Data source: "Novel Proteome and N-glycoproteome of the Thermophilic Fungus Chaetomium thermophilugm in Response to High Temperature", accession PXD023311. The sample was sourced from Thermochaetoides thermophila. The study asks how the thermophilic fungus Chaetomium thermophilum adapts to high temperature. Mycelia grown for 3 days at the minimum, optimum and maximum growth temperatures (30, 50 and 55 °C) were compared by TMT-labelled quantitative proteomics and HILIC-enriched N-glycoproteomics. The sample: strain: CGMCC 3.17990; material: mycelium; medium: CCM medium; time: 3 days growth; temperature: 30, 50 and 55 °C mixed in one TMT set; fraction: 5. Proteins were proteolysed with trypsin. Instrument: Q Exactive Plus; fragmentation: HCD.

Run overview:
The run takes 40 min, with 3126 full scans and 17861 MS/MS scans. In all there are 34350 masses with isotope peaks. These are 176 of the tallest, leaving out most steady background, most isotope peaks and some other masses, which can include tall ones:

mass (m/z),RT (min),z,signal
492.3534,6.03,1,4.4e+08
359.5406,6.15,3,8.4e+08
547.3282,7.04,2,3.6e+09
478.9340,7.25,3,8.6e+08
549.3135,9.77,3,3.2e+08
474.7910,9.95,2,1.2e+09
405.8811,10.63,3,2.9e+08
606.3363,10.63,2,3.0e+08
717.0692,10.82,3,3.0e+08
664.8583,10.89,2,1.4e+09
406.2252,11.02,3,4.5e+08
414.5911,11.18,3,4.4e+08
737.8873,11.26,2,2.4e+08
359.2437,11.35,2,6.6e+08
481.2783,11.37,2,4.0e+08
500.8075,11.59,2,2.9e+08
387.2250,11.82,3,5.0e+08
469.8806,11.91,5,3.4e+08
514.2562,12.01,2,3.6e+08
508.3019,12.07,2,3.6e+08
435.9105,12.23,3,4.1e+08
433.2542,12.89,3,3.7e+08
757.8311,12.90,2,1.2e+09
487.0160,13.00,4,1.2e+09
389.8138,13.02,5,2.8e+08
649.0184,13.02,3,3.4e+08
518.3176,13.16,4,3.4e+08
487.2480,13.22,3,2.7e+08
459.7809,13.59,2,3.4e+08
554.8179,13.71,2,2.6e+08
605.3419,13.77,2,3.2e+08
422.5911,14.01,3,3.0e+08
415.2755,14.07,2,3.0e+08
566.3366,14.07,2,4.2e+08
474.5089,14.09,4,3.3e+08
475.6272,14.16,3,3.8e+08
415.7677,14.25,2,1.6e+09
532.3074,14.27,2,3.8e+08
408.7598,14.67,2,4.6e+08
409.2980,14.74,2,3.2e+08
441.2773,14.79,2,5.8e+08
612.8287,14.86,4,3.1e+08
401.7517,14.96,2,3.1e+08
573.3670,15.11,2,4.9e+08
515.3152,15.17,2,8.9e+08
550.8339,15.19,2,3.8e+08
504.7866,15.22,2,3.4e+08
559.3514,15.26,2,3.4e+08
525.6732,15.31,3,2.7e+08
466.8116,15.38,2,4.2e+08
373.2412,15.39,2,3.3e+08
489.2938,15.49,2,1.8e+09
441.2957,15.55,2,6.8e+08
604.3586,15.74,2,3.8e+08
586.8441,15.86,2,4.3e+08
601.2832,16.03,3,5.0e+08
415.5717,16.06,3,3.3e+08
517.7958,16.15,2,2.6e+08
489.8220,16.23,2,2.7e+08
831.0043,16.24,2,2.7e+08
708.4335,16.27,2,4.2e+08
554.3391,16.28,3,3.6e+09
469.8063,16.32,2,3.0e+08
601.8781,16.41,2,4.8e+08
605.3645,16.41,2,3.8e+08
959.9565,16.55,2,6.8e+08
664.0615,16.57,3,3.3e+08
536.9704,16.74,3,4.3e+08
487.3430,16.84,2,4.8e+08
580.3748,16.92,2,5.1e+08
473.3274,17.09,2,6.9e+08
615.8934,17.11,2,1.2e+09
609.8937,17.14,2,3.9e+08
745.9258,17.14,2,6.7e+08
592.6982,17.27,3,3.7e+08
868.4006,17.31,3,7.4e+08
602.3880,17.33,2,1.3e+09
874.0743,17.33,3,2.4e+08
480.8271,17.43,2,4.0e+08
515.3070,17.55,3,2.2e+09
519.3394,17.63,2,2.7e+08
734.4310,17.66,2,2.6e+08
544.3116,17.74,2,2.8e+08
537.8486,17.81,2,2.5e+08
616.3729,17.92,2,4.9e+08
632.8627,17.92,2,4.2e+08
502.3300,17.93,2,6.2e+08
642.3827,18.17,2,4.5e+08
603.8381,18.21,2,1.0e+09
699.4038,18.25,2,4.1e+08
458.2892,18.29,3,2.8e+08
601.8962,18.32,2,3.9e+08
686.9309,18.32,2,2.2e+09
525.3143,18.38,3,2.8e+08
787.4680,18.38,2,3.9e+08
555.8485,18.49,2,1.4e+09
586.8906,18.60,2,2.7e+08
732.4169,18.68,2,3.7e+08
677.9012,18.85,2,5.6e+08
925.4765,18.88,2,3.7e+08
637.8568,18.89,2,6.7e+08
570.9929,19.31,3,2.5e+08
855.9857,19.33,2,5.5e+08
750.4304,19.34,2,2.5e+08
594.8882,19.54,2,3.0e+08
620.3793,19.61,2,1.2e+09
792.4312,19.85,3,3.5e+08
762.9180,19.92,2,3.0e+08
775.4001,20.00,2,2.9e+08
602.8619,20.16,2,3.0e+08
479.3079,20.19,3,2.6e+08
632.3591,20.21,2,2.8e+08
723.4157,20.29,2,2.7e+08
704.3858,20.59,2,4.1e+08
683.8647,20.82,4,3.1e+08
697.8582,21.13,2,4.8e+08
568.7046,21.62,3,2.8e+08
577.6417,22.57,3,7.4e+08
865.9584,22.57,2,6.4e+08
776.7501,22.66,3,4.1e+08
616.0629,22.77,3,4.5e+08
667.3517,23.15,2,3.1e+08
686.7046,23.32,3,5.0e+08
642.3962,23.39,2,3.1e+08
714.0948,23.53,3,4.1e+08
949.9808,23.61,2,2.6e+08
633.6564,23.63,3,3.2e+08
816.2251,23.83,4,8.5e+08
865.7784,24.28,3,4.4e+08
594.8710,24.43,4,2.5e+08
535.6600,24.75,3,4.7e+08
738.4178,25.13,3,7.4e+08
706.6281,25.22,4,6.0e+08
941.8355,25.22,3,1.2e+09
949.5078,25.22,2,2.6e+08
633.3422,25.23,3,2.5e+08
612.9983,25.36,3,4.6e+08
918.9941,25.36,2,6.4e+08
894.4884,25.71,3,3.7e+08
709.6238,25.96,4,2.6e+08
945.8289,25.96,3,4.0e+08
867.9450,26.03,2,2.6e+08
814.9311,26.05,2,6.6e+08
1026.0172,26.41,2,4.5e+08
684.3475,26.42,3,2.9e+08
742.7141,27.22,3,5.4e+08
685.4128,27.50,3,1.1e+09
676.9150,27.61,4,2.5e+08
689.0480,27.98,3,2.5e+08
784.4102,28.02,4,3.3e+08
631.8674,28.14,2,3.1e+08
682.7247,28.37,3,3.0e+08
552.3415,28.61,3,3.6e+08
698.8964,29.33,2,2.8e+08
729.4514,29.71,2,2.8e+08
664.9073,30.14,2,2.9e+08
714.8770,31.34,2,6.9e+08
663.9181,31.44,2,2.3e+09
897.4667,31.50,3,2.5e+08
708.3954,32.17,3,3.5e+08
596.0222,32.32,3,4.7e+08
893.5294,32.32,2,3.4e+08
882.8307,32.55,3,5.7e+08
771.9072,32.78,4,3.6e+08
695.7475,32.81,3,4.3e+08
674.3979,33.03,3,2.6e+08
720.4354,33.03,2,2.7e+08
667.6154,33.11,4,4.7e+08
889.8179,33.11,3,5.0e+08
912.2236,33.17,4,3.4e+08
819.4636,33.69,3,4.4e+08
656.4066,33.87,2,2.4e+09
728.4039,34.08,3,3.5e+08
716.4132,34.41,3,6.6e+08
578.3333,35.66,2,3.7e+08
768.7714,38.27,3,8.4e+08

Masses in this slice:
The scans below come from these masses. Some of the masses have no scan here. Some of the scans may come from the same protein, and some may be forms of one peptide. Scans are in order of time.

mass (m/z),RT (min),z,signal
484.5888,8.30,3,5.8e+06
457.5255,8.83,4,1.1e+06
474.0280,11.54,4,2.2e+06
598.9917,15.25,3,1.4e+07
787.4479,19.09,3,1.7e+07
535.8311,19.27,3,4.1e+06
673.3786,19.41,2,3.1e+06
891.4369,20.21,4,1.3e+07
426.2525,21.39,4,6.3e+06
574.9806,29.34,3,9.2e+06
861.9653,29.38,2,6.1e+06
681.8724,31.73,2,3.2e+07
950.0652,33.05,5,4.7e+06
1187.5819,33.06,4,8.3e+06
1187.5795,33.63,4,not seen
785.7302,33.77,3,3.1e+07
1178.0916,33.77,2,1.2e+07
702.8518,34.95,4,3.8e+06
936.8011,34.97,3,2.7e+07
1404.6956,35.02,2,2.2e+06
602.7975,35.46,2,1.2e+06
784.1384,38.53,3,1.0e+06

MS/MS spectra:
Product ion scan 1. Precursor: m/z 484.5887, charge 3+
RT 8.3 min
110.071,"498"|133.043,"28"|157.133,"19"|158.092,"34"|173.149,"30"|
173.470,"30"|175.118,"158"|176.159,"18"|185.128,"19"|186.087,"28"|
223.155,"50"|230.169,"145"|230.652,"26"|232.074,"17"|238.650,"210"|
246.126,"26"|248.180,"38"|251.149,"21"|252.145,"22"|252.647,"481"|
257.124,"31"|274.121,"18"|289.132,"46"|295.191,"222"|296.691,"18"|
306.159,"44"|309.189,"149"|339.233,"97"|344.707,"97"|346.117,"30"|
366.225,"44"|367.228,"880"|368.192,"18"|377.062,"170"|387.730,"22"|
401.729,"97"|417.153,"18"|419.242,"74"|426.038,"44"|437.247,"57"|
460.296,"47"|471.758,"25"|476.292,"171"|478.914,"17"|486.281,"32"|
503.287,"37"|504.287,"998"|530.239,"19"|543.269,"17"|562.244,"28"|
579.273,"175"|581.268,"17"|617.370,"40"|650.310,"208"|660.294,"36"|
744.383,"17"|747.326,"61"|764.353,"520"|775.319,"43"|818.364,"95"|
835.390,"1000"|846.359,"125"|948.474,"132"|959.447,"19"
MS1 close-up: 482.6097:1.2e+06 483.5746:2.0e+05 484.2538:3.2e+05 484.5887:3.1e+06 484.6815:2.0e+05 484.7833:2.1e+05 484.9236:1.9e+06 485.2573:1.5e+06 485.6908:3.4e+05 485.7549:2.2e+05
Shortlist: {"[TMT6plex]-HHIANAC[Carbamidomethyl]LMR": 0.99}
Protein: Deoxyhypusine synthase (CTHT_0015690, G0S220, Chaetomium thermophilum)
Annotated peaks:
110.07	H immonium
133.04	C(cam) immonium
157.13	int IA-CO
158.09	y1-NH3
175.12	y1
185.13	int IA
186.09	int AN
223.16	int HI-CO
230.17	whole tag
232.07	int AC[Carbamidomethyl]
246.13	int C[Carbamidomethyl]L-CO
251.15	int HI
252.65	b2^2+
257.12	int ANA
274.12	int C[Carbamidomethyl]L
289.13	y2-NH3
306.16	y2
309.19	b3^2+
339.23	a1
344.71	b4^2+
346.12	int NAC[Carbamidomethyl]
367.23	b1
401.73	b5^2+
417.15	int ANAC[Carbamidomethyl]
419.24	y3
437.25	b6^2+
476.29	a2
478.91	parent-NH3^3+
486.28	b2-H2O
504.29	b2
543.27	y9^2+
562.24	y4-NH3
579.27	y4
617.37	b3
650.31	y5
747.33	y6-NH3
764.35	y6
818.36	y7-NH3
835.39	y7
948.47	y8

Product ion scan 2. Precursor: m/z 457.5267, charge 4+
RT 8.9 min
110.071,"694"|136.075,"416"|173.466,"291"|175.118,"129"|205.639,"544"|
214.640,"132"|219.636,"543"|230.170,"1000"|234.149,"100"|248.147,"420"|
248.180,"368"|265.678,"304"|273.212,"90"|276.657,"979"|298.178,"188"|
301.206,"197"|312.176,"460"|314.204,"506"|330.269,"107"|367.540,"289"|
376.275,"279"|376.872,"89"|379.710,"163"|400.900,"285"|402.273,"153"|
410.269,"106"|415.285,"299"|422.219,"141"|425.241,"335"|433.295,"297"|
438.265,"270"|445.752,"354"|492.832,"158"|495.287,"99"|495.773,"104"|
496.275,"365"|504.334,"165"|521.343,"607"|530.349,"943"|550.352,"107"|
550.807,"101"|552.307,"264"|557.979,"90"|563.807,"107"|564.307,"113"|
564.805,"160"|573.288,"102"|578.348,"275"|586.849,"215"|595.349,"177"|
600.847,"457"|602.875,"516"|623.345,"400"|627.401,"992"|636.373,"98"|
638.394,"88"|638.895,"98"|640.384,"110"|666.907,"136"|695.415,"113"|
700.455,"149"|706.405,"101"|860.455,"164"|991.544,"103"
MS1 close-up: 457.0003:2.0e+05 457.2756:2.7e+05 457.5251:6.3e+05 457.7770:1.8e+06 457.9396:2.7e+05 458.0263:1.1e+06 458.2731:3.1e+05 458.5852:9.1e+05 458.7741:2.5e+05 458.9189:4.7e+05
Shortlist: {"[TMT6plex]-AHGGAYGK[TMT6plex]PPGK[TMT6plex]": 0.99}
Protein: Putative tRNA (cytidine(32)/guanosine(34)-2'-O)-methyltransferase (CTHT_0040920, G0SA41, Chaetomium thermophilum)
Annotated peaks:
110.07	H immonium
136.08	Y immonium
219.64	b2^2+
230.17	whole tag
248.15	b3^2+
265.68	y3^2+
273.21	a1
276.66	b4^2+
301.21	b1
312.18	b5^2+
314.20	y4^2+
376.28	y1
400.90	b8^3+
410.27	a2
415.29	y2-H2O
422.22	b7^2+
433.30	y2
438.27	b2
492.83	y5^2+
495.29	b3
521.34	y6^2+
530.35	y3
552.31	b4
578.35	int YGK[TMT6plex]
595.35	a5
600.85	b8^2+
602.88	y7^2+
623.35	b5
627.40	y4
638.39	y8^2+
638.90	y8^2+ isotope
666.91	y9^2+
695.42	y10^2+

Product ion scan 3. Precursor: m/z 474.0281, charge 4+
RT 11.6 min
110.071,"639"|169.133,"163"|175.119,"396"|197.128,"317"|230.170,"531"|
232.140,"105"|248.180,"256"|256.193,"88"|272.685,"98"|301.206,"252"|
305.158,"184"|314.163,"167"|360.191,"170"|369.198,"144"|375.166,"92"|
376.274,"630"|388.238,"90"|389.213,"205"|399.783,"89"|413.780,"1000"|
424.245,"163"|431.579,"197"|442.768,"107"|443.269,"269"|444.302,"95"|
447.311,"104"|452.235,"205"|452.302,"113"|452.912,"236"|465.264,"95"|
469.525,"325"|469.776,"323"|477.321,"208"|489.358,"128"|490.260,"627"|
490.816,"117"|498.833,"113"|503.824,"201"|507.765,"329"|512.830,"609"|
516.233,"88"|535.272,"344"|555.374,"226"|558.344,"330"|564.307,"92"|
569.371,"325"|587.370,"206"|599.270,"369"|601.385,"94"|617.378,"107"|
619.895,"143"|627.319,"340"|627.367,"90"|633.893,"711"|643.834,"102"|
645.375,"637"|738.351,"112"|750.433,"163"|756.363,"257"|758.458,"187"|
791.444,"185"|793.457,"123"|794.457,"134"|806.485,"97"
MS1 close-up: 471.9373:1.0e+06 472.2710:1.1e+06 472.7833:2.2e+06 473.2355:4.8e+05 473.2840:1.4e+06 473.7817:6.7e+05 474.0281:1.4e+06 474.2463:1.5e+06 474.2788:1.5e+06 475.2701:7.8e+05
Shortlist: {"[TMT6plex]-APAK[TMT6plex]PTIEHTVDR": 0.99}
Protein: Putative chromatin structure-remodeling complex protein (CTHT_0044130, G0S909, Chaetomium thermophilum)
Annotated peaks:
110.07	H immonium
175.12	y1
230.17	whole tag
301.21	b1
305.16	y5-H2O^2+
314.16	y5^2+
389.21	y3
413.78	b4^2+
469.53	parent-H2O^4+
469.78	parent-NH3^4+
490.26	y4
503.82	b6-H2O^2+
512.83	b6^2+
569.37	b7^2+
627.32	y5
633.89	b8^2+
738.35	y6-H2O
756.36	y6

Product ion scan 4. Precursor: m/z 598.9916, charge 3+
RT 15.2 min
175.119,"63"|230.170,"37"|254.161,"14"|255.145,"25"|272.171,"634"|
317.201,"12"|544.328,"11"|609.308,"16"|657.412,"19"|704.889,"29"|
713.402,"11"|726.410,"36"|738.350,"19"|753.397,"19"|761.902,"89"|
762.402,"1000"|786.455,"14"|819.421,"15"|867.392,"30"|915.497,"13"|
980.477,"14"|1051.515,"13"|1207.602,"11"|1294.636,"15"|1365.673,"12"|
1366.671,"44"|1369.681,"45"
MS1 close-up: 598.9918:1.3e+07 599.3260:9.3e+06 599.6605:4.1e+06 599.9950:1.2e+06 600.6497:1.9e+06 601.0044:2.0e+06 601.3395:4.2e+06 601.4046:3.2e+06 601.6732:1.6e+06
Shortlist: {"[TMT6plex]-SYEEELAK[TMT6plex]DPR": 0.99}
Protein: Maltose/maltodextrin-binding periplasmic protein (malE, P0AEX9, Escherichia coli)
Annotated peaks:
175.12	y1
230.17	whole tag
254.16	y2-H2O
255.15	y2-NH3
272.17	y2
317.20	b1
544.33	int AK[TMT6plex]D
609.31	b3
657.41	int LAK[TMT6plex]D
704.89	b8^2+
738.35	b4
753.40	b9-H2O^2+
762.40	b9^2+
867.39	b5
980.48	b6
1051.52	b7

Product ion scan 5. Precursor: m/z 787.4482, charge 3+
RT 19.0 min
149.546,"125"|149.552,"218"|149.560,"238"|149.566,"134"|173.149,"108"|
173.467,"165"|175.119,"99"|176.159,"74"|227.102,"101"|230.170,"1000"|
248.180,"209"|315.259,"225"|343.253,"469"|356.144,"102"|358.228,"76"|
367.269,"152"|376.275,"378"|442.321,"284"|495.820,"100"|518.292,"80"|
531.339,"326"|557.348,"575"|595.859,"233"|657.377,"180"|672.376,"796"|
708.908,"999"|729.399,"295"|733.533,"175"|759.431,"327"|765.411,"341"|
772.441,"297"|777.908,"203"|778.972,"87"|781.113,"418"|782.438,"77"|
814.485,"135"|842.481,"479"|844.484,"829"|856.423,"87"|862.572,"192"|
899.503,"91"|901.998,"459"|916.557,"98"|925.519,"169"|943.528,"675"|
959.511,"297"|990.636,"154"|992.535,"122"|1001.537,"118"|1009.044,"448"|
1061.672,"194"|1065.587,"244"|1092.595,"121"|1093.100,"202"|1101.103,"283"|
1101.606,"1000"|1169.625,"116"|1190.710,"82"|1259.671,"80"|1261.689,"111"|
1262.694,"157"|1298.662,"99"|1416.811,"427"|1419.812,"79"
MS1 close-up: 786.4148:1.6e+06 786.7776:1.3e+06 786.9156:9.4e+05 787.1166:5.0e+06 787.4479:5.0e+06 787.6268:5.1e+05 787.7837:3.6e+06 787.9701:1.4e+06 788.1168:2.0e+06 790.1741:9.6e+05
Shortlist: unassigned

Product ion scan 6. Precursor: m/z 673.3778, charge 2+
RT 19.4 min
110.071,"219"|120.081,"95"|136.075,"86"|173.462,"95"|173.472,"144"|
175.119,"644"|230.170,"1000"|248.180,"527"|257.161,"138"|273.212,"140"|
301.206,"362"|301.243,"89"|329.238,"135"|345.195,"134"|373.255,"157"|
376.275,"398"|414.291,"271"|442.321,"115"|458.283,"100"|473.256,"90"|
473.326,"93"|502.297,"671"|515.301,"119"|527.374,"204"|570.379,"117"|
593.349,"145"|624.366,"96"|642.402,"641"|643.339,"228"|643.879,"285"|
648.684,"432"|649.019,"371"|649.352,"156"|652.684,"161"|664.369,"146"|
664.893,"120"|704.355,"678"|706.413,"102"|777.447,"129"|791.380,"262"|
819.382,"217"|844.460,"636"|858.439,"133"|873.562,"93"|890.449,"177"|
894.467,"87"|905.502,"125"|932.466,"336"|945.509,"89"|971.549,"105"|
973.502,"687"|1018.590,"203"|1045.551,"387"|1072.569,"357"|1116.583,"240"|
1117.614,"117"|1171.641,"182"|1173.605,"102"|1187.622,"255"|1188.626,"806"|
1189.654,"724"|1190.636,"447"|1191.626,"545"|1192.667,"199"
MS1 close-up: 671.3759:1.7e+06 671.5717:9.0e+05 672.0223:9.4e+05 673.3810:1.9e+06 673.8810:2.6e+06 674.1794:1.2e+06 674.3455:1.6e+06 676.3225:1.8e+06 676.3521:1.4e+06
Shortlist: {"[TMT6plex]-ALIDSDEVVR": 0.99}
Protein: FAD-binding domain-containing protein (CTHT_0033290, G0S5K6, Chaetomium thermophilum)
Annotated peaks:
175.12	y1
230.17	whole tag
257.16	y2-NH3
273.21	a1
301.21	b1
373.26	y3
414.29	b2
502.30	y4
527.37	b3
642.40	b4
664.37	parent-H2O^2+
704.36	y6
819.38	y7
844.46	b6
932.47	y8
945.51	a7
973.50	b7
1045.55	y9
1072.57	b8
1171.64	b9
Likely interfering peptide: [TMT6plex]-VLQAC[Carbamidomethyl]GIK[TMT6plex], 2+, precursor 673.91. Ions: y1 376.28, b2 442.32, b3 570.38, y4 706.41, y5 777.45, y6 905.50, b7 971.55, y7 1018.59

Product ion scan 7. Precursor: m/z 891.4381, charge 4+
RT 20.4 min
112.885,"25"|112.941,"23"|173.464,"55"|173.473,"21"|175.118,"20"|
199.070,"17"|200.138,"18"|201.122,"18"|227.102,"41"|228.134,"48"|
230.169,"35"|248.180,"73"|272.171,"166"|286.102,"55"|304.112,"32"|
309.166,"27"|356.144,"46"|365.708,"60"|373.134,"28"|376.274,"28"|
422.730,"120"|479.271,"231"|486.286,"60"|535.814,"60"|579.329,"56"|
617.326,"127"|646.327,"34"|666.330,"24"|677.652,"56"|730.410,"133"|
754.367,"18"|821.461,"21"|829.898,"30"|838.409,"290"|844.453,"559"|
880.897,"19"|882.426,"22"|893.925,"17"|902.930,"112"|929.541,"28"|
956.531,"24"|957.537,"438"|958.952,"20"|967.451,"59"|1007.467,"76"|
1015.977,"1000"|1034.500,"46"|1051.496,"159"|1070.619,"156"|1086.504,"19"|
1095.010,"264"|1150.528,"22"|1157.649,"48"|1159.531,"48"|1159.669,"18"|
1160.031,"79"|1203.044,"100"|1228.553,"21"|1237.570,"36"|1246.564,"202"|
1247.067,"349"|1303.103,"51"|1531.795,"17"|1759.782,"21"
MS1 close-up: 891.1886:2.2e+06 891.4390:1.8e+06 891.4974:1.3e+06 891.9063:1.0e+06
Shortlist: {"[TMT6plex]-QQMLNIISSESAPEEPASETRPAAEQHEPR isolated at M+1": 0.99}
Protein: Putative tRNA (cytidine(32)/guanosine(34)-2'-O)-methyltransferase (CTHT_0040920, G0SA41, Chaetomium thermophilum)
Annotated peaks:
175.12	y1
200.14	int LN-CO
201.12	int IS
227.10	int PE
228.13	int LN
230.17	whole tag
272.17	y2
286.10	int SSE-H2O
304.11	int SSE
356.14	int PEE
486.29	b2
617.33	b3
646.33	y11^2+
666.33	y5
677.65	y18^3+
730.41	b4
754.37	y13^2+
829.90	y15-NH3^2+
838.41	y15^2+
844.45	b5
893.93	y16-H2O^2+
902.93	y16^2+
929.54	a6
957.54	b6
967.45	y17^2+
1007.47	y18-NH3^2+
1015.98	y18^2+
1034.50	y9
1051.50	y19^2+
1070.62	b7
1086.50	y20-NH3^2+
1095.01	y20^2+
1150.53	y21-H2O^2+
1157.65	b8
1159.53	y21^2+
1160.03	y21^2+ isotope
1203.04	y22^2+
1237.57	y23-H2O^2+
1246.56	y23^2+
1247.07	y23^2+ isotope
1303.10	y24^2+
1531.80	b12

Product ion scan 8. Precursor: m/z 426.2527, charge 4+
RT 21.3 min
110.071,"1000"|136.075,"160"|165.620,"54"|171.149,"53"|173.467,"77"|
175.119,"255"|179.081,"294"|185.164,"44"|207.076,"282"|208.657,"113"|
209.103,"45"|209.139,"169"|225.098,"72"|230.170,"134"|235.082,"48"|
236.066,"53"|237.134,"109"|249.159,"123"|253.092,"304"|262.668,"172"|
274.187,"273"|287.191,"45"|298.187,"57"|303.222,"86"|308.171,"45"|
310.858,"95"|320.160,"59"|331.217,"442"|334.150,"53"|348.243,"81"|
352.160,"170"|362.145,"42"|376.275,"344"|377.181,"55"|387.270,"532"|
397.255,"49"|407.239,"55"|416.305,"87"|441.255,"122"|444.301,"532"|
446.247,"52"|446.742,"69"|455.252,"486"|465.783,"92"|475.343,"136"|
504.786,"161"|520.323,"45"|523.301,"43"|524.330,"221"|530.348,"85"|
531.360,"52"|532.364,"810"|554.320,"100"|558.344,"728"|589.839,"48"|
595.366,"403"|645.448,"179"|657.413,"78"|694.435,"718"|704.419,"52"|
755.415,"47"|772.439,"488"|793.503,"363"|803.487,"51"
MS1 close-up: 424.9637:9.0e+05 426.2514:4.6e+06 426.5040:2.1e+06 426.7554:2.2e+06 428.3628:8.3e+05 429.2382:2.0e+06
Shortlist: {"[TMT6plex]-TINVDHVVAHLVR": 0.99}
Protein: Putative chromatin structure-remodeling complex protein (CTHT_0044130, G0S909, Chaetomium thermophilum)
Annotated peaks:
110.07	H immonium
175.12	y1
209.10	int AH
209.14	int HV-CO
225.10	int DH-CO
230.17	whole tag
237.13	int HV
253.09	int DH
262.67	y4^2+
274.19	y2
298.19	y5^2+
303.22	a1
308.17	int VAH
310.86	y8^3+
331.22	b1
352.16	int VDH
387.27	y3
397.26	y7^2+
407.24	int HVVA
416.31	a2
444.30	b2
446.25	b6-H2O^2+
446.74	b6-NH3^2+
455.25	b6^2+
465.78	y8^2+
504.79	b7^2+
523.30	y9^2+
524.33	y4
530.35	a3
554.32	b8^2+
558.34	b3
589.84	b9^2+
595.37	y5
657.41	b4
694.44	y6
755.42	b5-NH3
772.44	b5
793.50	y7

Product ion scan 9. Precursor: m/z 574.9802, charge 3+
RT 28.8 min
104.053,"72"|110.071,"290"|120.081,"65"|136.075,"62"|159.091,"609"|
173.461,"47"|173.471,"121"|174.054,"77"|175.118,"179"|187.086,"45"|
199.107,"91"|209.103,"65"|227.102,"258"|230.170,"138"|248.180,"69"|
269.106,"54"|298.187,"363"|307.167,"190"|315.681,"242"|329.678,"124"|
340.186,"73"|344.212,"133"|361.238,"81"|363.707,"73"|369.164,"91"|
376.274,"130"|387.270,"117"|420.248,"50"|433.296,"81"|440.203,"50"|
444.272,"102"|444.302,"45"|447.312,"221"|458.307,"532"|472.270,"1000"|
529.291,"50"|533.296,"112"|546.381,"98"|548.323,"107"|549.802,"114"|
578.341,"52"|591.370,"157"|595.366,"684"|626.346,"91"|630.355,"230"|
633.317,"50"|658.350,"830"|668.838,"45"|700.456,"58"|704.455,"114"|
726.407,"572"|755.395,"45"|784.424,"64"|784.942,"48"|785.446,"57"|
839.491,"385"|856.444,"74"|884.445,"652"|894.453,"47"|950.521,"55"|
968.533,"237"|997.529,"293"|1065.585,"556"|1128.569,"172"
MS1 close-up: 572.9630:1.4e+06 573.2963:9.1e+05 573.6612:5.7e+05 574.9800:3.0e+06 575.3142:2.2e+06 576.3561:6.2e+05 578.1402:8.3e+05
Shortlist: {"[TMT6plex]-NQWPELMHALVR": 0.99}
Protein: Importin-95 (CTHT_0012280, G0S143, Chaetomium thermophilum)
Annotated peaks:
104.05	M immonium
110.07	H immonium
159.09	W immonium
175.12	y1
199.11	int PE-CO
209.10	int HA
227.10	int PE
230.17	whole tag
269.11	int MH
298.19	y5^2+
340.19	int PEL
344.21	b1
363.71	y6^2+
387.27	y3
420.25	y7^2+
444.27	a2
458.31	y4
472.27	b2
533.30	y9^2+
578.34	y5-NH3
595.37	y5
630.36	a3
633.32	b8^2+
658.35	b3
668.84	b9^2+
726.41	y6
839.49	y7
856.44	a5
884.45	b5
950.52	y8-H2O
968.53	y8
997.53	b6
1065.59	y9
1128.57	b7

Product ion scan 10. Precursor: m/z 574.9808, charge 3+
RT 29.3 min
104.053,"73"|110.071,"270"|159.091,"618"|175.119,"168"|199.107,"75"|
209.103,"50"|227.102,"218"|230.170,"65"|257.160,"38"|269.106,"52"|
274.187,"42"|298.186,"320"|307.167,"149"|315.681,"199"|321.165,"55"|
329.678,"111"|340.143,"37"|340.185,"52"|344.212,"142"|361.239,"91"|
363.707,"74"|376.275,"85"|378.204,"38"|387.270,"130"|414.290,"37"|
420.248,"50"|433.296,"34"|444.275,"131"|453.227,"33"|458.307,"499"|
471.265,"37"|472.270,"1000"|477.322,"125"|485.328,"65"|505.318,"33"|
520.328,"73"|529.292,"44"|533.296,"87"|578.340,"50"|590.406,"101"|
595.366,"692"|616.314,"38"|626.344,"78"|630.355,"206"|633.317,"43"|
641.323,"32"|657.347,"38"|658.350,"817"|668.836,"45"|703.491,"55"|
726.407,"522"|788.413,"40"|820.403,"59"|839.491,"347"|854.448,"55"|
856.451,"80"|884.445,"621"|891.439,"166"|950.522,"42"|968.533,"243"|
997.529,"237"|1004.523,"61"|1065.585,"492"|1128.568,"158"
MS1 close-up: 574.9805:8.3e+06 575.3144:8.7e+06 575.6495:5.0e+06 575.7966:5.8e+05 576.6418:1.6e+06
Same precursor as scan 9. Shared peaks include that scan's y5^2+, y6, y6^2+, y7, y7^2+, y8, y9 and y9^2+.
Shortlist: {"[TMT6plex]-NQWPELMHALVR": 0.99}
Protein: Importin-95 (CTHT_0012280, G0S143, Chaetomium thermophilum)
Annotated peaks:
104.05	M immonium
110.07	H immonium
159.09	W immonium
175.12	y1
199.11	int PE-CO
209.10	int HA
227.10	int PE
230.17	whole tag
257.16	y2-NH3
269.11	int MH
274.19	y2
298.19	y5^2+
340.14	int MHA
340.19	int PEL
344.21	b1
363.71	y6^2+
387.27	y3
420.25	y7^2+
444.28	a2
453.23	int LMHA
458.31	y4
472.27	b2
533.30	y9^2+
578.34	y5-NH3
595.37	y5
630.36	a3
633.32	b8^2+
641.32	b3-NH3
658.35	b3
668.84	b9^2+
726.41	y6
839.49	y7
856.45	a5
884.45	b5
950.52	y8-H2O
968.53	y8
997.53	b6
1065.59	y9
1128.57	b7

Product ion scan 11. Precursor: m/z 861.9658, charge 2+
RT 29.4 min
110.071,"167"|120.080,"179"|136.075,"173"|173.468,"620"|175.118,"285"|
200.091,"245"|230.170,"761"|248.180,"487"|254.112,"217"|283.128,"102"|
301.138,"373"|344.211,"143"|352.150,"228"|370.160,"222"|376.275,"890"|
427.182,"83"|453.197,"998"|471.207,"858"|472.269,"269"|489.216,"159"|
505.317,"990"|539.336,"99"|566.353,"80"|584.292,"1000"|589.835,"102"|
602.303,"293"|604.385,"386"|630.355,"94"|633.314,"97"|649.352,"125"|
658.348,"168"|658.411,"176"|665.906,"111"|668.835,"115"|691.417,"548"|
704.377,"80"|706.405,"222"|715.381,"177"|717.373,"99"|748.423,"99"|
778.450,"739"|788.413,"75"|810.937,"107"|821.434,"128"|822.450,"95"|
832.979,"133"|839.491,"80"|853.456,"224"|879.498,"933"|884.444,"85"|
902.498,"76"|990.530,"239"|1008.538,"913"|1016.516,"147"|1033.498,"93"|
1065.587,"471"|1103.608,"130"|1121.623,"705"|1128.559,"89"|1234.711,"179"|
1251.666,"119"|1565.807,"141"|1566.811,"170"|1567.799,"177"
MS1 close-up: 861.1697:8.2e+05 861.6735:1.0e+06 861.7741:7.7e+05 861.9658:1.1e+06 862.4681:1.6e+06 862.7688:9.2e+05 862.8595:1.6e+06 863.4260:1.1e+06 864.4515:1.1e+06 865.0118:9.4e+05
Same neutral mass as scan 9, in a different charge state. The peaks in common include that scan's b3, b5, b7, b8^2+, b9^2+, y1, y7 and y9.
Shortlist: {"[TMT6plex]-NQWPELMHALVR": 0.90}
Protein: Importin-95 (CTHT_0012280, G0S143, Chaetomium thermophilum)
Annotated peaks:
110.07	H immonium
175.12	y1
230.17	whole tag
344.21	b1
472.27	b2
630.36	a3
633.31	b8^2+
658.35	b3
668.84	b9^2+
839.49	y7
853.46	parent-NH3^2+
884.44	b5
1065.59	y9
1128.56	b7
1251.67	y10

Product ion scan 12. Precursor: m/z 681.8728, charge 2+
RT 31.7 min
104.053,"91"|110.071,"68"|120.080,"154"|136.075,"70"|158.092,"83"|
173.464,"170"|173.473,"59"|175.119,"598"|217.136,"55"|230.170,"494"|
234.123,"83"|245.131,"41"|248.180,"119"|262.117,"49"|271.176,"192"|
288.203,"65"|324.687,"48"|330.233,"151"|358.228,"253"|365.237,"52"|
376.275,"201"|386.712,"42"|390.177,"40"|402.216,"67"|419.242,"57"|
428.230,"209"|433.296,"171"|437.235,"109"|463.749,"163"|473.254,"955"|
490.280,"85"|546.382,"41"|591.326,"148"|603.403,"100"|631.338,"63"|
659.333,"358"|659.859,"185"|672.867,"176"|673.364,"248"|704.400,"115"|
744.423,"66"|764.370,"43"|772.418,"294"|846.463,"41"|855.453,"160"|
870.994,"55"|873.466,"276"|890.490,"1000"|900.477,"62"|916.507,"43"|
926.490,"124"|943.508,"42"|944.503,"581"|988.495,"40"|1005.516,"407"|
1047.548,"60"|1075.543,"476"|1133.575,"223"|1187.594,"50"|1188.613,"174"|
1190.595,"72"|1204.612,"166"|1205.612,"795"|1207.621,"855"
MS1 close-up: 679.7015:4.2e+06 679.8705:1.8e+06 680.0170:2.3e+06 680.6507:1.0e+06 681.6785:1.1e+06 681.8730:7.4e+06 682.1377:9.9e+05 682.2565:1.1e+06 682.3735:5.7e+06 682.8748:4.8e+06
Shortlist: {"[TMT6plex]-QDWITAMIR": 0.99}
Protein: Importin-95 (CTHT_0012280, G0S143, Chaetomium thermophilum)
Annotated peaks:
104.05	M immonium
158.09	y1-NH3
175.12	y1
217.14	int MI-CO
230.17	whole tag
245.13	int MI
271.18	y2-NH3
288.20	y2
330.23	a1
358.23	b1
402.22	y3-NH3
419.24	y3
437.24	y7-NH3^2+
473.25	b2
490.28	y4
591.33	y5
631.34	a3
659.33	b3
672.87	parent-H2O^2+
673.36	parent-NH3^2+
744.42	a4
772.42	b4
855.45	b5-H2O
873.47	b5
890.49	y7
916.51	a6
926.49	b6-H2O
944.50	b6
988.50	y8-NH3
1005.52	y8
1047.55	a7
1075.54	b7

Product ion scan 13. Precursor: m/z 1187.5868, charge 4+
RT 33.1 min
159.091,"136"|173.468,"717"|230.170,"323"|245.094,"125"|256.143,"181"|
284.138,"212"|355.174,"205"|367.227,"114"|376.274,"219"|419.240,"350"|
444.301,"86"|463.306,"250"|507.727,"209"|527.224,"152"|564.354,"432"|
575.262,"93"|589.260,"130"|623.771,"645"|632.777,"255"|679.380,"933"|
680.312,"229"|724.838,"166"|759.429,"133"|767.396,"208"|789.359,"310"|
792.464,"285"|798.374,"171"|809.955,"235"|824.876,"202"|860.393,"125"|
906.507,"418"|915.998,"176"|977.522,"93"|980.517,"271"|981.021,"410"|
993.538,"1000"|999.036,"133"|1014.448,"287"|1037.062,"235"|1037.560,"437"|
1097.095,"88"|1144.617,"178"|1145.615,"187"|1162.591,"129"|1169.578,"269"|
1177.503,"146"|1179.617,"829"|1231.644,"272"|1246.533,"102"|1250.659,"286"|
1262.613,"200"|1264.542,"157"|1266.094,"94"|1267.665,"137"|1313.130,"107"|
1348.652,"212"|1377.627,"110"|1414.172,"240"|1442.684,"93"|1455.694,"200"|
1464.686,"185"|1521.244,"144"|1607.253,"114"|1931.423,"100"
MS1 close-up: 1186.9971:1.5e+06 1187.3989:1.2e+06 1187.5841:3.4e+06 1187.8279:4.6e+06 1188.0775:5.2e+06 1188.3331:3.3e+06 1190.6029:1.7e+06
Shortlist: {"[TMT6plex]-HMNADTDYSIAEAAFNK[TMT6plex]GETAMTINGPWAWSNIDTSK[TMT6plex] isolated at M+2": 0.60, "[TMT6plex]-HMNADTDYSIAEAAFNK[TMT6plex]GETAMTIN[Deamidated]GPWAWSNIDTSK[TMT6plex] isolated at M+1": 0.35}
Deamidation and a 13C precursor both add about 1 Da.
Protein: Maltose/maltodextrin-binding periplasmic protein (malE, P0AEX9, Escherichia coli)
Annotated peaks for the leading candidate:
159.09	W immonium
230.17	whole tag
256.14	int PW-CO
284.14	int PW
355.17	int PWA
367.23	b1
376.27	y1
463.31	y2
507.73	b7^2+
564.35	y3
589.26	b8^2+
623.77	b9-H2O^2+
632.78	b9^2+
679.38	y4
680.31	b10-H2O^2+
724.84	b11^2+
767.40	y11^2+
789.36	b12^2+
792.46	y5
798.37	b5
824.88	b13^2+
860.39	b14^2+
906.51	y6
993.54	y7
1014.45	b7
1162.59	y8-NH3
1169.58	b17^2+
1177.50	b8
1179.62	y8
1246.53	b9-H2O
1250.66	y9
1262.61	b19^2+
1264.54	b9
1313.13	b20^2+
1348.65	b21^2+
1377.63	b10
1414.17	b22^2+
1455.69	b23-H2O^2+
1464.69	b23^2+
1521.24	b24^2+

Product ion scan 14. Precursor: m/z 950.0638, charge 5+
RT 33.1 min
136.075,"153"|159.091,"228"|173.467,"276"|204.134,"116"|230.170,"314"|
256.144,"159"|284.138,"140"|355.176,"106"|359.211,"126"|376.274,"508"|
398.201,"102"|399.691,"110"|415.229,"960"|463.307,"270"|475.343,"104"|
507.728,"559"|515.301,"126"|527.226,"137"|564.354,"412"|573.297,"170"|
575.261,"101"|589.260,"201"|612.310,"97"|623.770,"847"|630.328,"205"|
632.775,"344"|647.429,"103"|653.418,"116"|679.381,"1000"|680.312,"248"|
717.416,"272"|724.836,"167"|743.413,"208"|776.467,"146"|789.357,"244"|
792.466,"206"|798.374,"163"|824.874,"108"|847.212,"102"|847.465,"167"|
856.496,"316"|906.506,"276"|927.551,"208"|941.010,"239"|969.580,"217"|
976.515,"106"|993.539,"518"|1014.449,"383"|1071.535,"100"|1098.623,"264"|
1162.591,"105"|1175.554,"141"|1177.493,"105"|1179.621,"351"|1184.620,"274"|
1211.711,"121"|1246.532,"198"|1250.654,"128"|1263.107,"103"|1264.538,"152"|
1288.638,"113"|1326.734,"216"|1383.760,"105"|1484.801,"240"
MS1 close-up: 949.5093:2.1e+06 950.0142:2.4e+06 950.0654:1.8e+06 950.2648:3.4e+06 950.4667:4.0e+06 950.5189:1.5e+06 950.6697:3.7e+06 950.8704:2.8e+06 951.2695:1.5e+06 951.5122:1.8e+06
Shortlist: {"[TMT6plex]-HMNADTDYSIAEAAFNK[TMT6plex]GETAMTIN[Deamidated]GPWAWSNIDTSK[TMT6plex]": 0.45, "[TMT6plex]-HMNADTDYSIAEAAFN[Deamidated]K[TMT6plex]GETAMTINGPWAWSNIDTSK[TMT6plex]": 0.40}
Protein: Maltose/maltodextrin-binding periplasmic protein (malE, P0AEX9, Escherichia coli)
Annotated peaks for the leading candidate:
136.08	Y immonium
159.09	W immonium
230.17	whole tag
256.14	int PW-CO
284.14	int PW
355.18	int PWA
376.27	y1
399.69	b5^2+
463.31	y2
507.73	b7^2+
564.35	y3
589.26	b8^2+
612.31	b3
623.77	b9-H2O^2+
632.78	b9^2+
679.38	y4
680.31	b10-H2O^2+
724.84	b11^2+
789.36	b12^2+
792.47	y5
798.37	b5
824.87	b13^2+
906.51	y6
976.52	y7-NH3
993.54	y7
1014.45	b7
1162.59	y8-NH3
1179.62	y8
1246.53	b9-H2O
1250.65	y9
1264.54	b9

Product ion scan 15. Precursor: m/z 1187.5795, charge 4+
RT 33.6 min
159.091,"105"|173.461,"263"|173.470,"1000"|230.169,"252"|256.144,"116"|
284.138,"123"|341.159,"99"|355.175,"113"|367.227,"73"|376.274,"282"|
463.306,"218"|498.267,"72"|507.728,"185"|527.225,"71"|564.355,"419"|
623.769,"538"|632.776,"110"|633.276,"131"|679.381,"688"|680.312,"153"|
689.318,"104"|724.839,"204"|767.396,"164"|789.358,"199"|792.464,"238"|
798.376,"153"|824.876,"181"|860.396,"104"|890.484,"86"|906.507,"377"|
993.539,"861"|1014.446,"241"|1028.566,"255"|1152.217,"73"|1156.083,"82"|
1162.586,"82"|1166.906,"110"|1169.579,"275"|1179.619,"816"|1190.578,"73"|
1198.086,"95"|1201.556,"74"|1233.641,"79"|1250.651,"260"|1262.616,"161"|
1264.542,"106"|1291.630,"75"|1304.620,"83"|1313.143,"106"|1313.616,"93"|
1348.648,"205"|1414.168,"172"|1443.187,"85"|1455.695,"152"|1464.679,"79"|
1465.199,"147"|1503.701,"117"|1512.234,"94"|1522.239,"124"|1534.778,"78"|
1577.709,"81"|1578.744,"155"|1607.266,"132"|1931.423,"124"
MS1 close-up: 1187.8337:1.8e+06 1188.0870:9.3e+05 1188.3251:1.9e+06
Shortlist: {"[TMT6plex]-HMNADTDYSIAEAAFNK[TMT6plex]GETAMTIN[Deamidated]GPWAWSNIDTSK[TMT6plex] isolated at M+1": 0.90}
Protein: Maltose/maltodextrin-binding periplasmic protein (malE, P0AEX9, Escherichia coli)
Annotated peaks:
159.09	W immonium
230.17	whole tag
256.14	int PW-CO
284.14	int PW
341.16	int GPW
355.18	int PWA
367.23	b1
376.27	y1
463.31	y2
498.27	b2
507.73	b7^2+
564.36	y3
623.77	b9-H2O^2+
632.78	b9^2+
633.28	b9^2+ isotope
679.38	y4
680.31	b10-H2O^2+
689.32	b10^2+
724.84	b11^2+
767.40	y11^2+
789.36	b12^2+
792.46	y5
798.38	b5
824.88	b13^2+
860.40	b14^2+
906.51	y6
993.54	y7
1014.45	b7
1162.59	y8-NH3
1169.58	b17^2+
1179.62	y8
1198.09	b18^2+
1233.64	y9-NH3
1250.65	y9
1262.62	b19^2+
1264.54	b9
1304.62	b20-NH3^2+
1313.14	b20^2+
1348.65	b21^2+
1414.17	b22^2+
1455.70	b23-H2O^2+
1464.68	b23^2+
1512.23	b24-H2O^2+
1577.71	b12
1578.74	b25^2+
1607.27	b26^2+

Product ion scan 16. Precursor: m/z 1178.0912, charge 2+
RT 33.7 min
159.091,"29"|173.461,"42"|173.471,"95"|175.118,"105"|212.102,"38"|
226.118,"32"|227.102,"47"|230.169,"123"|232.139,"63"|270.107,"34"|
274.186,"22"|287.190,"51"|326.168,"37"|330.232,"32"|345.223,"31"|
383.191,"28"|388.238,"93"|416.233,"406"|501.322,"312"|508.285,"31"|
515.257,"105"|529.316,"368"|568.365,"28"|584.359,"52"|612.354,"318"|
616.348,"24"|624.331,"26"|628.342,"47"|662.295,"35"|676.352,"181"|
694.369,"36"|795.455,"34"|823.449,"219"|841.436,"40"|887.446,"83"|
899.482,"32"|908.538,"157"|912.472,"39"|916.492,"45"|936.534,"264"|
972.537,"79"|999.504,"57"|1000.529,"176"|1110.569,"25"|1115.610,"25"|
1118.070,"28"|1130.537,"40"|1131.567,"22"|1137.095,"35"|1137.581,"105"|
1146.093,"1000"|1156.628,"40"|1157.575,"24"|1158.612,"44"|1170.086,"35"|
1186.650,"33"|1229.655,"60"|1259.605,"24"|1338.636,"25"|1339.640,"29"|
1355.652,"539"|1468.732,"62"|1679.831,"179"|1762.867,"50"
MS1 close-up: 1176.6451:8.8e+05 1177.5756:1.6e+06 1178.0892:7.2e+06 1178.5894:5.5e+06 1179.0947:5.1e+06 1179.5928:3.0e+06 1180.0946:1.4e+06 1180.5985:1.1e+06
Shortlist: {"[TMT6plex]-GEIM[Oxidation]PNIPQMSAFWYAVR": 0.99}
Protein: Maltose/maltodextrin-binding periplasmic protein (malE, P0AEX9, Escherichia coli)
Annotated peaks:
159.09	W immonium
175.12	y1
212.10	int PN
226.12	int PQ
230.17	whole tag
274.19	y2
287.19	b1
345.22	y3
388.24	a2
416.23	b2
501.32	a3
508.29	y4
529.32	b3
612.35	b4-CH4SO
662.30	int PQMSAF
676.35	b4
694.37	y5
823.45	b6-CH4SO
841.44	y6
887.45	b6
912.47	y7
936.53	b7-CH4SO
972.54	a7
999.50	y8
1000.53	b7
1130.54	y9
1146.09	parent-CH4SO^2+
1338.64	y11-NH3
1339.64	y11-NH3 isotope
1355.65	y11
1468.73	y12
1679.83	y14
1762.87	y15-CH4SO

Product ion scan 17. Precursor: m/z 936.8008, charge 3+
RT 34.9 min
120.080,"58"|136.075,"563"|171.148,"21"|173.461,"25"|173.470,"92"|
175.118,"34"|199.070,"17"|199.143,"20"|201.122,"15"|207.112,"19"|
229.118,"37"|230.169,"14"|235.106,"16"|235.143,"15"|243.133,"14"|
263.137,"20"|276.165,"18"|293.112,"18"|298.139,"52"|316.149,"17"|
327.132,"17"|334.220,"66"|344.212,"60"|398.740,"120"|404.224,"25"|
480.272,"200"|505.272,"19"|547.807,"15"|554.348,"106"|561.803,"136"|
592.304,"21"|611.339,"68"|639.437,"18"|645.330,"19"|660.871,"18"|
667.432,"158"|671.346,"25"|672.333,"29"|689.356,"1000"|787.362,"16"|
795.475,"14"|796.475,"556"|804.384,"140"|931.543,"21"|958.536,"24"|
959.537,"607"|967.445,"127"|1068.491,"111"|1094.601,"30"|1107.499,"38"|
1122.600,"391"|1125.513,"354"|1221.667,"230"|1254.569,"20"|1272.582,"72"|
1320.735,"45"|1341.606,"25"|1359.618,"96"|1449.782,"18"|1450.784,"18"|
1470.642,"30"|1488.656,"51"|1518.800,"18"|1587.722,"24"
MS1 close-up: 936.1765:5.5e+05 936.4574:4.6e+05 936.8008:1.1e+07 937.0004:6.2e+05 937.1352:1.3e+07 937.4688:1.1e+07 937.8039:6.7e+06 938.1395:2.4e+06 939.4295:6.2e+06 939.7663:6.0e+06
Shortlist: {"[TMT6plex]-NPLIEYYVVESFGTYDPSTGATR": 0.99}
Protein: Endo-1,4-beta-xylanase (CTHT_0042130, G0SAF9, Chaetomium thermophilum)
Annotated peaks:
120.08	F immonium
136.08	Y immonium
171.15	int VV-CO
175.12	y1
199.14	int VV
201.12	int VE-CO
207.11	int SF-CO
229.12	int VE
230.17	whole tag
235.11	int SF
235.14	int YV-CO
243.13	int IE
263.14	int YV
276.17	y2
293.11	int EY
298.14	int VES-H2O
316.15	int VES
327.13	int YY
344.21	b1
404.22	y4
505.27	y5
554.35	b3
592.30	y6
639.44	a4
667.43	b4
671.35	y7-H2O
672.33	y7-NH3
689.36	y7
787.36	y8-NH3
796.48	b5
804.38	y8
931.54	a6
959.54	b6
967.45	y9
1068.49	y10
1094.60	a7
1107.50	y11-H2O
1122.60	b7
1125.51	y11
1221.67	b8
1254.57	y12-H2O
1272.58	y12
1320.74	b9
1341.61	y13-H2O
1359.62	y13
1449.78	b10
1450.78	b10 isotope
1470.64	y14-H2O
1488.66	y14
1518.80	b11-H2O
1587.72	y15

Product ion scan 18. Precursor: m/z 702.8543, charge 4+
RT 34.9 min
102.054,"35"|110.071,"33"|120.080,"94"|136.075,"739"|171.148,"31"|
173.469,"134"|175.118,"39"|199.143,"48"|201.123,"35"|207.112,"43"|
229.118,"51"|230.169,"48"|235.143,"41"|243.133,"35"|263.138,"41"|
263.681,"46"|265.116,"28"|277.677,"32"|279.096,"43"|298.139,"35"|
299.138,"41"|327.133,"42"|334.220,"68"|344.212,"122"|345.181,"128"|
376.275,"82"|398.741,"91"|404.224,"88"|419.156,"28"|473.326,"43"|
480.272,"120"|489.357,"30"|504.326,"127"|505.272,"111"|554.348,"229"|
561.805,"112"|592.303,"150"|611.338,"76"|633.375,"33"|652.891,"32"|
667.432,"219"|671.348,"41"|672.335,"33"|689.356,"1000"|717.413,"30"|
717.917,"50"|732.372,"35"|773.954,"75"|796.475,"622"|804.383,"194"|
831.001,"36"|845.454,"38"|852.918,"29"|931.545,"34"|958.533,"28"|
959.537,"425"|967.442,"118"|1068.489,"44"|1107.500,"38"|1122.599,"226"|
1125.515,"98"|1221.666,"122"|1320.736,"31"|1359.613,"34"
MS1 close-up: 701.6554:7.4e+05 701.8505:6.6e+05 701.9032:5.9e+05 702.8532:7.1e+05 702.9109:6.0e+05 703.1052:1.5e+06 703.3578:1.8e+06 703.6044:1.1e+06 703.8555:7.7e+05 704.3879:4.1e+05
The same neutral mass as scan 17, in a different charge state and at about the same time. The peaks in common include that scan's y5, y6, y7, y8, y9, y10, y11 and y13.
Shortlist: {"[TMT6plex]-NPLIEYYVVESFGTYDPSTGATR": 0.99}
Protein: Endo-1,4-beta-xylanase (CTHT_0042130, G0SAF9, Chaetomium thermophilum)
Annotated peaks:
102.05	E immonium
120.08	F immonium
136.08	Y immonium
171.15	int VV-CO
175.12	y1
199.14	int VV
201.12	int VE-CO
229.12	int VE
230.17	whole tag
235.14	int YV-CO
243.13	int IE
263.14	int YV
265.12	int TY
279.10	int YD
299.14	int YY-CO
327.13	int YY
344.21	b1
345.18	y7^2+
404.22	y4
505.27	y5
554.35	b3
592.30	y6
667.43	b4
671.35	y7-H2O
672.34	y7-NH3
689.36	y7
796.48	b5
804.38	y8
931.55	a6
959.54	b6
967.44	y9
1068.49	y10
1107.50	y11-H2O
1122.60	b7
1125.52	y11
1221.67	b8
1320.74	b9
1359.61	y13

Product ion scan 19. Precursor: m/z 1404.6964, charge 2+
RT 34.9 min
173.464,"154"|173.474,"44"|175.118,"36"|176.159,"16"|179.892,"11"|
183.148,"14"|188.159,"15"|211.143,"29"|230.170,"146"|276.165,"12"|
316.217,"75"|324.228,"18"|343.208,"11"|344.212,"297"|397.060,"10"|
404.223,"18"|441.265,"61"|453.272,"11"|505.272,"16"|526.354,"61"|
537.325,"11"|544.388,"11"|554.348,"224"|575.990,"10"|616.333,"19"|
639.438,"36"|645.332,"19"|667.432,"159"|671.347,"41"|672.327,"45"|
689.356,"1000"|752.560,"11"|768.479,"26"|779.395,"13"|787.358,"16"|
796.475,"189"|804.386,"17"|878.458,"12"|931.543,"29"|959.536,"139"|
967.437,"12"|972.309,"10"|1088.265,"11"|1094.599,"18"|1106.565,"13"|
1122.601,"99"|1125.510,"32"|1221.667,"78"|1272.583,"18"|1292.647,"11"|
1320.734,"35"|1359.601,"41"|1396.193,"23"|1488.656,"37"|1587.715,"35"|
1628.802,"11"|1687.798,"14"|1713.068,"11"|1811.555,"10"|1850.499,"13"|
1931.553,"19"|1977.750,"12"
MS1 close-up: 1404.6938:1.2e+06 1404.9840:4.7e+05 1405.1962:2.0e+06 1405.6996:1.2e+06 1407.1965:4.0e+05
Same neutral mass as scan 17, in a different charge state and at about the same time. Recurring here: scan 17's y7, y8, y9, y11, y12, y13, y14 and y15.
Shortlist: {"[TMT6plex]-NPLIEYYVVESFGTYDPSTGATR": 0.99}
Protein: Endo-1,4-beta-xylanase (CTHT_0042130, G0SAF9, Chaetomium thermophilum)
Annotated peaks:
175.12	y1
183.15	int PL-CO
211.14	int PL
230.17	whole tag
276.17	y2
316.22	a1
324.23	int PLI
344.21	b1
404.22	y4
441.27	b2
453.27	int PLIE
505.27	y5
526.35	a3
537.33	b3-NH3
554.35	b3
616.33	int PLIEY
639.44	a4
667.43	b4
671.35	y7-H2O
672.33	y7-NH3
689.36	y7
768.48	a5
779.40	int PLIEYY
787.36	y8-NH3
796.48	b5
804.39	y8
931.54	a6
959.54	b6
967.44	y9
1094.60	a7
1122.60	b7
1125.51	y11
1221.67	b8
1272.58	y12
1320.73	b9
1359.60	y13
1396.19	parent-NH3^2+
1488.66	y14
1587.72	y15

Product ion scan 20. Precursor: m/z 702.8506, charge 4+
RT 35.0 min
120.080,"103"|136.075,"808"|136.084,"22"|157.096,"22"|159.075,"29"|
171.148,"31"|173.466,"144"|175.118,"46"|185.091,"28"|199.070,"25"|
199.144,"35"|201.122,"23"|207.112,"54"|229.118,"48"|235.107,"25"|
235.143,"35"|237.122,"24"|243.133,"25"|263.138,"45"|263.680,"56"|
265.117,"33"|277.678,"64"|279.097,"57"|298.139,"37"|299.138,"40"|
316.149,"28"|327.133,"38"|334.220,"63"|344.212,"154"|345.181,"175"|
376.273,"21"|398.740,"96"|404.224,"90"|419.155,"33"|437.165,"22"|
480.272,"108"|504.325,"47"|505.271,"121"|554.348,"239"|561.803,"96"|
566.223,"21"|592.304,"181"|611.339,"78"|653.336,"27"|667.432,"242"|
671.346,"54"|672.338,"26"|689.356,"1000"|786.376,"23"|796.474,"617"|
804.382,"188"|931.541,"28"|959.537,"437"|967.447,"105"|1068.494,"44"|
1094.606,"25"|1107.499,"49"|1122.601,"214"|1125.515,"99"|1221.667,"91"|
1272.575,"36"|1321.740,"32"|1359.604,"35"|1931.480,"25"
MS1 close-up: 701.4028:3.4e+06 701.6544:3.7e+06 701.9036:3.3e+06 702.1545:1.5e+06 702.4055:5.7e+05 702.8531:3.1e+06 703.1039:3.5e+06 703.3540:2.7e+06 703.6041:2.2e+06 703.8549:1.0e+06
Same neutral mass as scan 19, at another charge and at about the same time. The peaks in common include that scan's y4, y5, y7, y8, y9, y11, y12 and y13.
Shortlist: {"[TMT6plex]-NPLIEYYVVESFGTYDPSTGATR": 0.99}
Protein: Endo-1,4-beta-xylanase (CTHT_0042130, G0SAF9, Chaetomium thermophilum)
Annotated peaks:
120.08	F immonium
136.08	Y immonium
157.10	int PS-CO
159.08	int GT
171.15	int VV-CO
175.12	y1
185.09	int PS
199.14	int VV
201.12	int VE-CO
207.11	int SF-CO
229.12	int VE
235.11	int SF
235.14	int YV-CO
237.12	int TY-CO
243.13	int IE
263.14	int YV
265.12	int TY
279.10	int YD
298.14	int VES-H2O
299.14	int YY-CO
316.15	int VES
327.13	int YY
344.21	b1
345.18	y7^2+
404.22	y4
437.17	int GTYD
505.27	y5
554.35	b3
592.30	y6
667.43	b4
671.35	y7-H2O
689.36	y7
786.38	y8-H2O
796.47	b5
804.38	y8
931.54	a6
959.54	b6
967.45	y9
1068.49	y10
1094.61	a7
1107.50	y11-H2O
1122.60	b7
1125.52	y11
1221.67	b8
1272.58	y12
1359.60	y13

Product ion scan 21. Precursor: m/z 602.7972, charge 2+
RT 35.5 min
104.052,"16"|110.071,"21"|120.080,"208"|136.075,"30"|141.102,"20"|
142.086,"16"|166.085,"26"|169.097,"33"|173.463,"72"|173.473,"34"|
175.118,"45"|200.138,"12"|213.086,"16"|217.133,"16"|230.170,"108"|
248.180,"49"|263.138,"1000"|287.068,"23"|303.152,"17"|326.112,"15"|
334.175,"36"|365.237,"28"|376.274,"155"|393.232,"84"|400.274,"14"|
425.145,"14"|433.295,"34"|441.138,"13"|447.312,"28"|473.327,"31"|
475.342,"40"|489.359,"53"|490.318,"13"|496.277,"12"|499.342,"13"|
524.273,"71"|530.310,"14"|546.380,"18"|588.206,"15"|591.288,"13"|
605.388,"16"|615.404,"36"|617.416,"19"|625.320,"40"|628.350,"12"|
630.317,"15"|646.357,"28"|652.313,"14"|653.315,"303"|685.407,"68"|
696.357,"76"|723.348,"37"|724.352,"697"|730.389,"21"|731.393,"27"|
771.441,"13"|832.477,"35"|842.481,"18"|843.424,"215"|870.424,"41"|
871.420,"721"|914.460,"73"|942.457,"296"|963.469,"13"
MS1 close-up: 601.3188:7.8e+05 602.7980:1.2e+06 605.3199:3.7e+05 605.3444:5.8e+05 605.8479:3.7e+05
Shortlist: {"[TMT6plex]-YMEAFAPF": 0.99}
Protein: Importin-95 (CTHT_0012280, G0S143, Chaetomium thermophilum)
Annotated peaks:
104.05	M immonium
120.08	F immonium
136.08	Y immonium
141.10	int AP-CO
166.09	y1
169.10	int AP
230.17	whole tag
263.14	y2
334.18	y3
365.24	a1
393.23	b1
496.28	a2
524.27	b2
625.32	a3
653.32	b3
696.36	a4
724.35	b4
843.42	a5
871.42	b5
914.46	a6
942.46	b6

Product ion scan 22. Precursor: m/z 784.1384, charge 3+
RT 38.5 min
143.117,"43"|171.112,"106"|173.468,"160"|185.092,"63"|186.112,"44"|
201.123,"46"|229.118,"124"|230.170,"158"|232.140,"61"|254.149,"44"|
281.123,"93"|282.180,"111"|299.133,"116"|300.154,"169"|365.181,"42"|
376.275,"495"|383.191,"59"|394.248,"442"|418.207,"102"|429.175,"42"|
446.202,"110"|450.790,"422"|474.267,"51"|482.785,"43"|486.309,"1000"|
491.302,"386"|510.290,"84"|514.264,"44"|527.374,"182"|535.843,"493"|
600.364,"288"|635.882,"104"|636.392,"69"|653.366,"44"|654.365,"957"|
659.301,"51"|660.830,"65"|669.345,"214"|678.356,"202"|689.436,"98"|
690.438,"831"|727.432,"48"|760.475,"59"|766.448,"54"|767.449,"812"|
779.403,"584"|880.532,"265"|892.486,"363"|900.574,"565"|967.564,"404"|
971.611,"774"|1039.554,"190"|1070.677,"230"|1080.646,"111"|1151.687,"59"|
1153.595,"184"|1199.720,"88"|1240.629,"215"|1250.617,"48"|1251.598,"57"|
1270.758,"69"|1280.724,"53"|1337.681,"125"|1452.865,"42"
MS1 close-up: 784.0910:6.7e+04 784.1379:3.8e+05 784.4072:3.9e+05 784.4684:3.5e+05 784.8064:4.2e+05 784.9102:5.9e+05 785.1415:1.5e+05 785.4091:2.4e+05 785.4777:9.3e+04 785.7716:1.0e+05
Shortlist: {"[TMT6plex]-LIAYPIAVEALSLIYN[Deamidated]K[TMT6plex]": 0.99}
Protein: Maltose/maltodextrin-binding periplasmic protein (malE, P0AEX9, Escherichia coli)
Annotated peaks:
143.12	int AV-CO
171.11	int AV
201.12	int LS
229.12	int VE
230.17	whole tag
282.18	int PIA
300.15	int AVE
376.28	y1
491.30	y2
510.29	int PIAVE
527.37	b3
654.37	y3
690.44	b4
767.45	y4
880.53	y5
900.57	b6
967.56	y6
971.61	b7
1070.68	b8
1080.65	y7
1151.69	y8
1199.72	b9
1270.76	b10
1280.72	y9
1452.87	b12-H2O

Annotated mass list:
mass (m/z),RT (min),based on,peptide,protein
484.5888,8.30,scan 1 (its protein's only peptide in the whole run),[TMT6plex]-HHIANAC[Carbamidomethyl]LMR,Deoxyhypusine synthase (G0S220) (rests on one peptide)
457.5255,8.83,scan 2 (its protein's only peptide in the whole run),[TMT6plex]-AHGGAYGK[TMT6plex]PPGK[TMT6plex],Putative tRNA (cytidine(32)/guanosine(34)-2'-O)-methyltransferase (G0SA41) (rests on one peptide)
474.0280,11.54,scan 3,[TMT6plex]-APAK[TMT6plex]PTIEHTVDR,Putative chromatin structure-remodeling complex protein (G0S909)
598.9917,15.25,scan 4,[TMT6plex]-SYEEELAK[TMT6plex]DPR,malE
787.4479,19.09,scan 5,no label,-
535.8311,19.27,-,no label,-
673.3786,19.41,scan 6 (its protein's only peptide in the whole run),[TMT6plex]-ALIDSDEVVR,FAD-binding domain-containing protein (G0S5K6) (rests on one peptide)
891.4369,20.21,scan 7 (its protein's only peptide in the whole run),[TMT6plex]-QQMLNIISSESAPEEPASETRPAAEQHEPR isolated at M+1,Putative tRNA (cytidine(32)/guanosine(34)-2'-O)-methyltransferase (G0SA41) (rests on one peptide)
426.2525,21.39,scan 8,[TMT6plex]-TINVDHVVAHLVR,Putative chromatin structure-remodeling complex protein (G0S909)
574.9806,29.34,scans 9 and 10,[TMT6plex]-NQWPELMHALVR,Importin-95 (G0S143)
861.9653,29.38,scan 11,[TMT6plex]-NQWPELMHALVR,Importin-95 (G0S143)
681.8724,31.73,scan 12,[TMT6plex]-QDWITAMIR,Importin-95 (G0S143)
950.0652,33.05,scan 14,[TMT6plex]-HMNADTDYSIAEAAFNK[TMT6plex]GETAMTIN[Deamidated]GPWAWSNIDTSK[TMT6plex] (uncertain),malE
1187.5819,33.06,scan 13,[TMT6plex]-HMNADTDYSIAEAAFNK[TMT6plex]GETAMTINGPWAWSNIDTSK[TMT6plex] isolated at M+2 (uncertain),malE
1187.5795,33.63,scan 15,[TMT6plex]-HMNADTDYSIAEAAFNK[TMT6plex]GETAMTIN[Deamidated]GPWAWSNIDTSK[TMT6plex] isolated at M+1,malE
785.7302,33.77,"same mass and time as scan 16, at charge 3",[TMT6plex]-GEIM[Oxidation]PNIPQMSAFWYAVR,malE
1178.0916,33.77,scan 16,[TMT6plex]-GEIM[Oxidation]PNIPQMSAFWYAVR,malE
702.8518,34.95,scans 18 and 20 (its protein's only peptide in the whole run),[TMT6plex]-NPLIEYYVVESFGTYDPSTGATR,"Endo-1,4-beta-xylanase (G0SAF9) (rests on one peptide)"
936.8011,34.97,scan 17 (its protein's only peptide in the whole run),[TMT6plex]-NPLIEYYVVESFGTYDPSTGATR,"Endo-1,4-beta-xylanase (G0SAF9) (rests on one peptide)"
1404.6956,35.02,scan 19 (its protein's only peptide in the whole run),[TMT6plex]-NPLIEYYVVESFGTYDPSTGATR,"Endo-1,4-beta-xylanase (G0SAF9) (rests on one peptide)"
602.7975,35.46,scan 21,[TMT6plex]-YMEAFAPF,Importin-95 (G0S143)
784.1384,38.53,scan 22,[TMT6plex]-LIAYPIAVEALSLIYN[Deamidated]K[TMT6plex],malE

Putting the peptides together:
- Scans 2 and 7: 2 peptides of Putative tRNA (cytidine(32)/guanosine(34)-2'-O)-methyltransferase (CTHT_0040920, G0SA41, Chaetomium thermophilum). These scans cover residues 102-131 and 406-417 of its 417 residues.
- Scans 3 and 8: 2 peptides of Putative chromatin structure-remodeling complex protein (CTHT_0044130, G0S909, Chaetomium thermophilum). These scans cover residues 2-14 and 597-609 of its 1025 residues.
- Scans 4, 13, 14, 15, 16 and 22: 4 peptides of Maltose/maltodextrin-binding periplasmic protein (malE, P0AEX9, Escherichia coli). These scans cover residues 129-145, 229-265, 332-342 and 353-370 of its 396 residues.
- Scans 9, 10, 11, 12 and 21: 3 peptides of Importin-95 (CTHT_0012280, G0S143, Chaetomium thermophilum). These scans cover residues 130-141, 642-649 and 832-840 of its 877 residues.